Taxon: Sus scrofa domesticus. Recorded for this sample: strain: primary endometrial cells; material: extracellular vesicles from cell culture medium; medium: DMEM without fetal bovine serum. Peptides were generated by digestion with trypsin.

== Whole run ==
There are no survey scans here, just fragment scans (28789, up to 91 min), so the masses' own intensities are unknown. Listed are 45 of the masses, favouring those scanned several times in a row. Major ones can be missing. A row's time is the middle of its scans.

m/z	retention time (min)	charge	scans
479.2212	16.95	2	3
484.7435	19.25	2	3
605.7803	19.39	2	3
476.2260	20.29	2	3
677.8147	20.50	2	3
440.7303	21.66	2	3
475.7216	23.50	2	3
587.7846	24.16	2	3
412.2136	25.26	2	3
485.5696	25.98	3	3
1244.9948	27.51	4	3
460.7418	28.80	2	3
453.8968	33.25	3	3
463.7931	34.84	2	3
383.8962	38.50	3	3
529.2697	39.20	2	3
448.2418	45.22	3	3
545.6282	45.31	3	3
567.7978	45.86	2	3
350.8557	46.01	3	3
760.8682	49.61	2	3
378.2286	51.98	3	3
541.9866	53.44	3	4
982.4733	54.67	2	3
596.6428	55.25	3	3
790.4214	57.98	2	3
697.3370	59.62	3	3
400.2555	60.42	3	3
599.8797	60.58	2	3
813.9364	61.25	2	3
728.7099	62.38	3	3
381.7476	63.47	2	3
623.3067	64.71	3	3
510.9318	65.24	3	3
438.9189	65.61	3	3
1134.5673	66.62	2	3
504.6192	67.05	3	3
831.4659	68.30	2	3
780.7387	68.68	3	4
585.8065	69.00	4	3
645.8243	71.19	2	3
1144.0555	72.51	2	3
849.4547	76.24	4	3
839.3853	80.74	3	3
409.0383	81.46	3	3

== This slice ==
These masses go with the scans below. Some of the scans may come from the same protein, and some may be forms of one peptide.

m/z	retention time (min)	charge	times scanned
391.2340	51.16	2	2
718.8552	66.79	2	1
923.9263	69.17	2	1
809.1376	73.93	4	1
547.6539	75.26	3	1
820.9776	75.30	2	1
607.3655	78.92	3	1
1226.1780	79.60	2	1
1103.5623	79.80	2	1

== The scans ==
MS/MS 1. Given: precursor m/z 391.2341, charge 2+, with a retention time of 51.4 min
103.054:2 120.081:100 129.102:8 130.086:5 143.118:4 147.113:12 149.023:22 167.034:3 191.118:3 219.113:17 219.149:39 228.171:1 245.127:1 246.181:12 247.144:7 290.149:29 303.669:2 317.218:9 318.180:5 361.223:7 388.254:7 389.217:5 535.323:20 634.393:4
Call: FVFAAVK
Confidence in the match: 99%
Could also be: none close
From: Guanine nucleotide-binding protein G(q) subunit alpha (GNAQ, Q2PKF4) (or a close relative)
Ion assignments:
- y1, 147.113
- y2, 246.181
- y3, 317.218
- y4, 388.254
- y5, 535.323
- y6, 634.393
- b2, 247.144
- y1-H2O, 129.102
- y1-NH3, 130.086
- y2-H2O, 228.171
- a2, 219.149
- internal FA-CO, 191.118
- internal FA, 219.113
- internal FAA, 290.149
- internal VFA, 318.180
- internal VFAA, 389.217
- immonium F, 120.081

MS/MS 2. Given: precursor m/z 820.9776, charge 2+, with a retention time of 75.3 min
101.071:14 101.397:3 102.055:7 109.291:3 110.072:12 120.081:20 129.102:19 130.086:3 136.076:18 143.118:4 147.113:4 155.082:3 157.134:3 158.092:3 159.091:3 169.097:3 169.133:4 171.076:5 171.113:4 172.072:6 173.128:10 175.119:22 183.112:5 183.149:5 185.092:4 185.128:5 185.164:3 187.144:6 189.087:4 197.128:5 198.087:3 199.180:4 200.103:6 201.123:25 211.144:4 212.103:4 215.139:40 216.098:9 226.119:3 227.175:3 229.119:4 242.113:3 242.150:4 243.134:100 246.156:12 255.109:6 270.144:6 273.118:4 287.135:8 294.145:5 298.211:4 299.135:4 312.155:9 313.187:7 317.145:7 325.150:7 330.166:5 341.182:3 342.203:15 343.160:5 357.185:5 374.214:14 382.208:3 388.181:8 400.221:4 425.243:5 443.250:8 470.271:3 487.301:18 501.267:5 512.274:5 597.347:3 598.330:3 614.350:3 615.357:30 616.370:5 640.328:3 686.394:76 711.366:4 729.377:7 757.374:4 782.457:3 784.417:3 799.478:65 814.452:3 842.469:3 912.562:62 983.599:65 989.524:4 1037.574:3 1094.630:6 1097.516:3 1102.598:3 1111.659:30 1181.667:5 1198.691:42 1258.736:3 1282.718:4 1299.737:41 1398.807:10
Call: LEVTSQALLAQLQAR
Confidence in the match: 90%
Could also be: none close
From: Lactosylceramide 4-alpha-galactosyltransferase (A4GALT, A0A0B8RZT0)
Ion assignments:
- y1, 175.119
- y2, 246.156
- y3, 374.214
- y4, 487.301
- y5, 615.357
- y6, 686.394
- y7, 799.478
- y8, 912.562
- y9, 983.599
- y10, 1111.659
- y11, 1198.691
- y12, 1299.737
- y13, 1398.807
- b2, 243.134
- b3, 342.203
- b4, 443.250
- b7, 729.377
- b8, 842.469
- y1-NH3, 158.092
- y3-NH3, 357.185
- y4-NH3, 470.271
- y5-NH3, 598.330
- y7-NH3, 782.457
- y10-NH3, 1094.630
- y11-NH3, 1181.667
- y12-NH3, 1282.718
- b4-H2O, 425.243
- b5-H2O, 512.274
- b6-H2O, 640.328
- b7-H2O, 711.366
- a2, 215.139
- internal AL-CO, 157.134
- internal TS-H2O, 171.076
- internal VT-CO, 173.128
- internal VT-H2O, 183.112
- internal AL, 185.128
- internal TS, 189.087
- internal SQ-H2O, 198.087
- internal LL-CO, 199.180
- internal QA, 200.103
- internal VT, 201.123
- internal SQ, 216.098
- internal LL, 227.175
- internal EV, 229.119
- internal QL, 242.150
- internal SQA, 287.135
- internal ALL, 298.211
- internal TSQ-H2O, 299.135
- internal EVT-H2O, 312.155
- internal QAL, 313.187
- internal TSQ, 317.145
- internal EVT, 330.166
- internal TSQA, 388.181
- internal SQAL, 400.221
- immonium Q, 101.071
- immonium E, 102.055

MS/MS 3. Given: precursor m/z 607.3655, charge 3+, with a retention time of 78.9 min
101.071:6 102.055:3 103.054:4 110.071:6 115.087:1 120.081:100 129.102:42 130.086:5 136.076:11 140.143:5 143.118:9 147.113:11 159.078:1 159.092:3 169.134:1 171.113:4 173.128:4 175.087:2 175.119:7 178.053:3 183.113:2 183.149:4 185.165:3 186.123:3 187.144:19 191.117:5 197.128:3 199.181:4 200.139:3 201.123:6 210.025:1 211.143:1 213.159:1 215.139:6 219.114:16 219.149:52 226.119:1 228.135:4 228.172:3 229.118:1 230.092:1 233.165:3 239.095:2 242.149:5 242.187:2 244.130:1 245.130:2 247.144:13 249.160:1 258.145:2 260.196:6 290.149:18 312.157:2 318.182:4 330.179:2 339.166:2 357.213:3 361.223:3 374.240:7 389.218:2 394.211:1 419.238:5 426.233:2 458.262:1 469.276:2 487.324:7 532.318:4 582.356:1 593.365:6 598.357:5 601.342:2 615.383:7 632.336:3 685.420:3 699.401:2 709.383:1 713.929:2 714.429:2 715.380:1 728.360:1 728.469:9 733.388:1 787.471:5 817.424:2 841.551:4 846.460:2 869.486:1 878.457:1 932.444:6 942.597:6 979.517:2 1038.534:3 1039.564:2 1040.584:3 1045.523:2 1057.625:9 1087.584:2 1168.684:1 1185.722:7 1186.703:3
Call: FVFAAVKDTILQLNLK
Confidence in the match: 90%
Could also be: none close
From: Guanine nucleotide-binding protein G(q) subunit alpha (GNAQ, Q2PKF4) (or a close relative)
Ion assignments:
- y1, 147.113
- y2, 260.196
- y3, 374.240
- y4, 487.324
- y5, 615.383
- y6, 728.469
- y7, 841.551
- y8, 942.597
- y9, 1057.625
- y10, 1185.722
- y10(2+), 593.365
- y13(2+), 713.929
- y14(2+), 787.471
- b2, 247.144
- b3, 394.211
- b9, 979.517
- y1-H2O, 129.102
- y1-NH3, 130.086
- y2-H2O, 242.187
- y3-NH3, 357.213
- y5-NH3, 598.357
- y10-NH3, 1168.684
- a2, 219.149
- internal AV-CO, 143.118
- internal AV, 171.113
- internal TI-CO, 187.144
- internal FA-CO, 191.117
- internal TI-H2O, 197.128
- internal LN-CO, 200.139
- internal TI, 215.139
- internal FA, 219.114
- internal LN, 228.135
- internal VK, 228.172
- internal LQ, 242.149
- internal KD, 244.130
- internal FAA, 290.149
- internal VFA, 318.182
- internal VFAA, 389.218
- internal KDTI, 458.262
- internal LQLN, 469.276
- immonium Q, 101.071
- immonium F, 120.081
- y13(2+) 13C, 714.429

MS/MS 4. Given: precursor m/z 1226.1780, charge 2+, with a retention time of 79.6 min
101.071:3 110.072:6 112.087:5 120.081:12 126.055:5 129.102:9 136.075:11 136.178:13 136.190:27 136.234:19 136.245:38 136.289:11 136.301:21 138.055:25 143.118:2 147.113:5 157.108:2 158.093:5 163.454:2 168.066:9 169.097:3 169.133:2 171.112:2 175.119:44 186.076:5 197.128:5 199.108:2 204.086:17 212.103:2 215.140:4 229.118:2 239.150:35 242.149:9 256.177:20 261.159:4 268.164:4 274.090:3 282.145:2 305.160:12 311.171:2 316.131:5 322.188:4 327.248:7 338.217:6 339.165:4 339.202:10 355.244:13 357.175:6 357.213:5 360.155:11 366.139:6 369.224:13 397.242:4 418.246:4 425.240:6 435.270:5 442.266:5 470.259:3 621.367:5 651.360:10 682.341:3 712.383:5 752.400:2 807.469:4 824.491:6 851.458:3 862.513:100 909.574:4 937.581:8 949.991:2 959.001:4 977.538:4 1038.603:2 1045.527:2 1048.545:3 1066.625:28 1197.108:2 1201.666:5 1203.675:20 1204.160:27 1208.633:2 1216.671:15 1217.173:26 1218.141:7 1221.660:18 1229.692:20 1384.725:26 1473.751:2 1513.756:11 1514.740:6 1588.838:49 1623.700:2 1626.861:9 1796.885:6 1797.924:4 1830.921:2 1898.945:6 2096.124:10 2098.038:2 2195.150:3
Call: VRVPTTGIIEYPFDLQSVIFR as its M+1 isotope
Confidence in the match: 99%
Could also be: none close
From: Guanine nucleotide-binding protein G(q) subunit alpha (GNAQ, Q2PKF4)
Ion assignments:
- y1, 175.119
- y2, 322.188
- y3, 435.270
- y5, 621.367
- y7, 862.513
- y8, 977.538
- y10, 1221.660
- y11, 1384.725
- y12, 1513.756
- y13, 1626.861
- y18, 2096.124
- y18(2+), 1048.545
- y19, 2195.150
- b2, 256.177
- b3, 355.244
- b8, 824.491
- b9, 937.581
- b10, 1066.625
- b11, 1229.692
- b14, 1588.838
- b15(2+), 851.458
- b17(2+), 959.001
- y1-H2O, 157.108
- y1-NH3, 158.093
- y2-NH3, 305.160
- y3-NH3, 418.246
- y10-H2O, 1203.675
- b2-NH3, 239.150
- b3-NH3, 338.217
- b8-NH3, 807.469
- b17-H2O(2+), 949.991
- a3, 327.248
- precursor-H2O(2+), 1216.671
- precursor-NH3(2+), 1217.173
- internal GI-CO, 143.118
- internal VP-CO, 169.133
- internal GI, 171.112
- internal VP, 197.128
- internal PT, 199.108
- internal DL, 229.118
- internal LQ, 242.149
- internal IF, 261.159
- internal DLQ, 357.175
- internal PFD, 360.155
- internal PTTGI, 470.259
- immonium Q, 101.071
- immonium R-NH3, 112.087
- immonium F, 120.081
- immonium Y, 136.075

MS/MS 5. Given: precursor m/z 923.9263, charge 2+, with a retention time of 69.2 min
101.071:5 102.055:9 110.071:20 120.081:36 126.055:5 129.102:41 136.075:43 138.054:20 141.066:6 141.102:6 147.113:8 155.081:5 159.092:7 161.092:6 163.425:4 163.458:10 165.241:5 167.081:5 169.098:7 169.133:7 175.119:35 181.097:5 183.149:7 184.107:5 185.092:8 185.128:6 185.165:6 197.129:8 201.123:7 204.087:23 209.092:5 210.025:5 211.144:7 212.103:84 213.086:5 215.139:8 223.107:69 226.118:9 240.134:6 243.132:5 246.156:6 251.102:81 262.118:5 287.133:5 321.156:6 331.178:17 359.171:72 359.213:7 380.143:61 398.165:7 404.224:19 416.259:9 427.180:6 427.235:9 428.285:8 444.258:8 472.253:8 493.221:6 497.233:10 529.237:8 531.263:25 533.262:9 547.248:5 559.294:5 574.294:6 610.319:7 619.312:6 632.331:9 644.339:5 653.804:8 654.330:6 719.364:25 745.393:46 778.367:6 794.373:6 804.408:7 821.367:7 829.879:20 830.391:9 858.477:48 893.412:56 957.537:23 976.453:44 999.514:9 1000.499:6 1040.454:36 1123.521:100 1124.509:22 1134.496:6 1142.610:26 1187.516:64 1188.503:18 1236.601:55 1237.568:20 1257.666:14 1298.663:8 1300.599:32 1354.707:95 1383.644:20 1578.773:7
Call: TSPNFLFM[+15.9949]C[+71.0371]SVESAAR
Confidence in the match: 90%
Could also be: none close
From: Lactosylceramide 4-alpha-galactosyltransferase (A4GALT, A0A0B8RZT0)
Ion assignments:
- y1, 175.119
- y2, 246.156
- y4, 404.224
- y5, 533.262
- y6, 632.331
- y7, 719.364
- y8, 893.412
- y9, 1040.454
- y10, 1187.516
- y11, 1300.599
- y14(2+), 829.879
- b5, 547.248
- y9-CH4SO, 976.453
- y10-CH4SO, 1123.521
- y11-CH4SO, 1236.601
- y14-NH3(2+), 821.367
- b5-H2O, 529.237
- a2, 161.092
- internal PNF, 359.171
- internal PNFL, 472.253
- immonium E, 102.055
- immonium F, 120.081

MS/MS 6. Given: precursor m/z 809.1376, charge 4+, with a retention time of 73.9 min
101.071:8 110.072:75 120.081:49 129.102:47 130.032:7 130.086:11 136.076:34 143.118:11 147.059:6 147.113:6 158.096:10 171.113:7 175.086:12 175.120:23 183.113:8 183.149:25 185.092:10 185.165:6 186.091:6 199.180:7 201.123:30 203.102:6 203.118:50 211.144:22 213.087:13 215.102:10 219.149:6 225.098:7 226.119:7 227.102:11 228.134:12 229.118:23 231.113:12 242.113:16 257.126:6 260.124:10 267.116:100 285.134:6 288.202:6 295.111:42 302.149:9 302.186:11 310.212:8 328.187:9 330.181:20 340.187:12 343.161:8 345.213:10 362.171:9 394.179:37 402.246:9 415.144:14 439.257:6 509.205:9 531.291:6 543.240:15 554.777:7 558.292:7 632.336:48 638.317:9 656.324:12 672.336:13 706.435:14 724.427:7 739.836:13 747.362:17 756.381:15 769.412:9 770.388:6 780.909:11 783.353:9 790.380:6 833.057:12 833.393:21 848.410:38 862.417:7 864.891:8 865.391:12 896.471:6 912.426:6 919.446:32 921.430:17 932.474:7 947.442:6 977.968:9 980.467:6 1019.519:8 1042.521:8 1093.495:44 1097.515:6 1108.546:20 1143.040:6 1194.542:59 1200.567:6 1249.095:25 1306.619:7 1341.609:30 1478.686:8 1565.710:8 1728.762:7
Call: M[+15.9949]FVDLNPDSDKIIYSHFTC[+71.0371]ATDTENIR as its M+1 isotope
Confidence in the match: 80%
Could also be: M[+15.9949]FVDLN[+0.9840]PDSDKIIYSHFTC[+71.0371]ATDTENIR - 10%
Either deamidation, or the instrument picked a heavier isotope.
From: Guanine nucleotide-binding protein G(q) subunit alpha (GNAQ, Q2PKF4) (or a close relative)
Ion assignments for the first candidate:
- y1, 175.120
- y2, 288.202
- y3, 402.246
- y4, 531.291
- y5, 632.336
- y6, 747.362
- y7, 848.410
- y8, 919.446
- y9, 1093.495
- y10, 1194.542
- y11, 1341.609
- y12, 1478.686
- y12(2+), 739.836
- y13, 1565.710
- y13(2+), 783.353
- y14, 1728.762
- y14(2+), 864.891
- y15(2+), 921.430
- y16(2+), 977.968
- y19(2+), 1143.040
- y20(2+), 1200.567
- y21(2+), 1249.095
- y21(3+), 833.057
- b2, 295.111
- b3, 394.179
- b4, 509.205
- b7, 833.393
- y15-H2O(2+), 912.426
- b2-CH4SO, 231.113
- b3-CH4SO, 330.181
- b5-CH4SO, 558.292
- b6-CH4SO, 672.336
- a2, 267.116
- internal PD-CO, 185.092
- internal DL-CO, 201.123
- internal PD, 213.087
- internal VD, 215.102
- internal SH, 225.098
- internal LN, 228.134
- internal DL, 229.118
- internal HF, 285.134
- internal VDL, 328.187
- internal DLN, 343.161
- internal FVD, 362.171
- internal PDSD, 415.144
- internal PDSDK, 543.240
- internal PDSDKI, 656.324
- immonium H, 110.072
- immonium F, 120.081
- immonium Y, 136.076
- y14(2+) 13C, 865.391

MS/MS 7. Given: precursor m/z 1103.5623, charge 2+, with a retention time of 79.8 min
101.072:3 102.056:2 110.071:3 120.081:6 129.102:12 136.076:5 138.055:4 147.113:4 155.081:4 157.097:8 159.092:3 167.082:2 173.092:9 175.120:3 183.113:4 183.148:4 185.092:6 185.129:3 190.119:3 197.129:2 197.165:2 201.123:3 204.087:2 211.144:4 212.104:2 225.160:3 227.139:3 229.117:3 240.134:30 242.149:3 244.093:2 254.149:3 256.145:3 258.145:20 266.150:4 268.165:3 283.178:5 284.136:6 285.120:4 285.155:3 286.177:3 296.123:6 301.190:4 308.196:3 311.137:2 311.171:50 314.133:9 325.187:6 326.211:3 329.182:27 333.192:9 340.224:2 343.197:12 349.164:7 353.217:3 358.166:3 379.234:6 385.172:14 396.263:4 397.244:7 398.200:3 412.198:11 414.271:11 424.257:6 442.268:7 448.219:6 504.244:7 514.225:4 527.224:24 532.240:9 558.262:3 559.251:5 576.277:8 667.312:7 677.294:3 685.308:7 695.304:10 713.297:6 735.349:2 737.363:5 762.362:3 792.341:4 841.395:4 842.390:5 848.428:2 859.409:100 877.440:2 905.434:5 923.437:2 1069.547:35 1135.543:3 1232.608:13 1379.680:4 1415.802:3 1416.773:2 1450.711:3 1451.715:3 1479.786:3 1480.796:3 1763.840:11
Call: GVTALPSEAFYPIPWQDWK as its M+1 isotope
Confidence in the match: 99%
Could also be: none close
From: Lactosylceramide 4-alpha-galactosyltransferase (A4GALT, A0A0B8RZT0)
Ion assignments:
- y1, 147.113
- y2, 333.192
- y3, 448.219
- y4, 576.277
- y5, 762.362
- y6, 859.409
- y8, 1069.547
- y9, 1232.608
- y10, 1379.680
- y11, 1450.711
- y14, 1763.840
- b2, 157.097
- b3, 258.145
- b4, 329.182
- b5, 442.268
- y4-H2O, 558.262
- y4-NH3, 559.251
- y6-H2O, 841.395
- y6-NH3, 842.390
- b3-H2O, 240.134
- b4-H2O, 311.171
- b5-H2O, 424.257
- a2, 129.102
- a5, 414.271
- internal TA-H2O, 155.081
- internal PS-H2O, 167.082
- internal TA, 173.092
- internal VT-H2O, 183.113
- internal LP-CO, 183.148
- internal PS, 185.092
- internal AL, 185.129
- internal VT, 201.123
- internal LP, 211.144
- internal QD, 244.093
- internal TAL-H2O, 268.165
- internal TAL, 286.177
- internal PSE-H2O, 296.123
- internal PIP, 308.196
- internal FY, 311.137
- internal PSE, 314.133
- internal PSEA, 385.172
- internal PWQ, 412.198
- internal PWQD, 527.224
- internal PSEAF, 532.240
- internal PSEAFY, 695.304
- internal PIPWQD, 737.363
- immonium Q, 101.072
- immonium E, 102.056
- immonium F, 120.081
- immonium Y, 136.076
- immonium W, 159.092
- y11 13C, 1451.715

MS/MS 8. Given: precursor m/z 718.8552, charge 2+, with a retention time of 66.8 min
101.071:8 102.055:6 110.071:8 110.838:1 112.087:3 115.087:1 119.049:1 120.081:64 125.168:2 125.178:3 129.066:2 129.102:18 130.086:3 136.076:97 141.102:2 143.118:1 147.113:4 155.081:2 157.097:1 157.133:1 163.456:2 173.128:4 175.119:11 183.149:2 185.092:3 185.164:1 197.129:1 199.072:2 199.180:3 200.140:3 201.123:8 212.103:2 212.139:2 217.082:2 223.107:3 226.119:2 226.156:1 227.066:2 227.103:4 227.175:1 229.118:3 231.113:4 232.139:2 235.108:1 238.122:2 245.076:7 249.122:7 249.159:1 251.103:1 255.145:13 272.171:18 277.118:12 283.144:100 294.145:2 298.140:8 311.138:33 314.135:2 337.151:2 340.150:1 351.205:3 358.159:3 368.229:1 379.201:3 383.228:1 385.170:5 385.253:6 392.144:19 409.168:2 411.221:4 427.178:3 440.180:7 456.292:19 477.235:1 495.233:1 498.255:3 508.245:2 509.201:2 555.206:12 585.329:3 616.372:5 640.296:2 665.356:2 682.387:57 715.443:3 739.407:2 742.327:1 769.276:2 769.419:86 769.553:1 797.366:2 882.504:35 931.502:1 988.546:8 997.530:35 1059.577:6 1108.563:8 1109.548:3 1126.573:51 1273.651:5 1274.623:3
Call: YFEDISPEALPR
Confidence in the match: 99%
Could also be: none close
From: Lactosylceramide 4-alpha-galactosyltransferase (A4GALT, A0A0B8RZT0)
Ion assignments:
- y1, 175.119
- y2, 272.171
- y3, 385.253
- y4, 456.292
- y5, 585.329
- y6, 682.387
- y7, 769.419
- y8, 882.504
- y9, 997.530
- y10, 1126.573
- y11, 1273.651
- b2, 311.138
- b3, 440.180
- b4, 555.206
- y2-NH3, 255.145
- y3-NH3, 368.229
- y6-NH3, 665.356
- y10-H2O, 1108.563
- y10-NH3, 1109.548
- a2, 283.144
- internal SP-CO, 157.097
- internal IS-CO, 173.128
- internal SP, 185.092
- internal IS, 201.123
- internal ED-CO, 217.082
- internal ED-H2O, 227.066
- internal PE, 227.103
- internal DI, 229.118
- internal ED, 245.076
- internal FE-CO, 249.122
- internal FE, 277.118
- internal PEA, 298.140
- internal SPE, 314.135
- internal EDI-H2O, 340.150
- internal EDI, 358.159
- internal SPEA, 385.170
- internal FED, 392.144
- internal PEAL, 411.221
- immonium E, 102.055
- immonium R-NH3, 112.087
- immonium F, 120.081
- immonium Y, 136.076

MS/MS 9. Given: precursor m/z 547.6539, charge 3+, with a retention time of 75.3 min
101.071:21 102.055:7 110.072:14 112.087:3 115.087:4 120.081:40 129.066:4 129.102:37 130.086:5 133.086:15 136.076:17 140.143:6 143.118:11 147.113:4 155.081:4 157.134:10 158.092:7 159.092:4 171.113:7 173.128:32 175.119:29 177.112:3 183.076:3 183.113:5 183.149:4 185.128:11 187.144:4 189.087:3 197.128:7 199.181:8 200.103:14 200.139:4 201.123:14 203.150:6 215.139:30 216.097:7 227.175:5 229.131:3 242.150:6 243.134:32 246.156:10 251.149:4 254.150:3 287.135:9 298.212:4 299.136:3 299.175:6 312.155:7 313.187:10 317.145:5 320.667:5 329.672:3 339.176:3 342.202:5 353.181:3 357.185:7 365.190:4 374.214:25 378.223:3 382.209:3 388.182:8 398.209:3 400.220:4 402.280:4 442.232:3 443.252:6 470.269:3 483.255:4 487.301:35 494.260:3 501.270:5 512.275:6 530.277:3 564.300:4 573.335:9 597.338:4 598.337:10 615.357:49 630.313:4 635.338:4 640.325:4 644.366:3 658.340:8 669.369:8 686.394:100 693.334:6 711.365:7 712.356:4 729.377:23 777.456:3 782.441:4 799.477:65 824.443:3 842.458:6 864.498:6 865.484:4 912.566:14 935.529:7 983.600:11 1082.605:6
Same neutral mass as scan 2, at another charge and at about the same time. Recurring here: scan 2's y2, y3, y4, y5, y6, y7, y8 and y9.
Call: LEVTSQALLAQLQAR
Confidence in the match: 90%
Could also be: none close
From: Lactosylceramide 4-alpha-galactosyltransferase (A4GALT, A0A0B8RZT0)
Ion assignments:
- y1, 175.119
- y2, 246.156
- y3, 374.214
- y4, 487.301
- y5, 615.357
- y6, 686.394
- y7, 799.477
- y8, 912.566
- y9, 983.600
- b2, 243.134
- b3, 342.202
- b4, 443.252
- b5, 530.277
- b6, 658.340
- b7, 729.377
- b8, 842.458
- y1-NH3, 158.092
- y2-NH3, 229.131
- y3-NH3, 357.185
- y4-NH3, 470.269
- y6-NH3, 669.369
- b5-H2O, 512.275
- b6-H2O, 640.325
- b7-H2O, 711.365
- b7-NH3, 712.356
- b8-H2O, 824.443
- a2, 215.139
- internal AL-CO, 157.134
- internal VT-CO, 173.128
- internal VT-H2O, 183.113
- internal AL, 185.128
- internal TS, 189.087
- internal LL-CO, 199.181
- internal QA, 200.103
- internal VT, 201.123
- internal SQ, 216.097
- internal LL, 227.175
- internal QL, 242.150
- internal SQA, 287.135
- internal ALL, 298.212
- internal TSQ-H2O, 299.136
- internal QAL, 313.187
- internal TSQ, 317.145
- internal TSQA, 388.182
- internal SQAL, 400.220
- immonium Q, 101.071
- immonium E, 102.055
- immonium R-NH3, 112.087

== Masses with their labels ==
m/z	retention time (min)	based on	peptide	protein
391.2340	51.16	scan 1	FVFAAVK	GNAQ (or a close relative)
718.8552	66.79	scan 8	YFEDISPEALPR	A4GALT
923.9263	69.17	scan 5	TSPNFLFM[+15.9949]C[+71.0371]SVESAAR	A4GALT
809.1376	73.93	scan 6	M[+15.9949]FVDLNPDSDKIIYSHFTC[+71.0371]ATDTENIR as its M+1 isotope (uncertain)	GNAQ (or a close relative)
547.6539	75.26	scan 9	LEVTSQALLAQLQAR	A4GALT
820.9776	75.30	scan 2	LEVTSQALLAQLQAR	A4GALT
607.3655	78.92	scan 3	FVFAAVKDTILQLNLK	GNAQ (or a close relative)
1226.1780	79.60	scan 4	VRVPTTGIIEYPFDLQSVIFR as its M+1 isotope	GNAQ
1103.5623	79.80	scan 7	GVTALPSEAFYPIPWQDWK as its M+1 isotope	A4GALT

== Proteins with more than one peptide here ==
- Scans 1, 3, 4 and 6: 4 peptides of Guanine nucleotide-binding protein G(q) subunit alpha (GNAQ, Q2PKF4). These scans cover residues 182-202 and 312-354 of its 359 residues. 3 of the peptides could also come from a close relative.
- Scans 2, 5, 7, 8 and 9: 4 peptides of Lactosylceramide 4-alpha-galactosyltransferase (A4GALT, A0A0B8RZT0). These scans cover residues 88-103, 275-293, 295-306 and 326-340 of its 353 residues.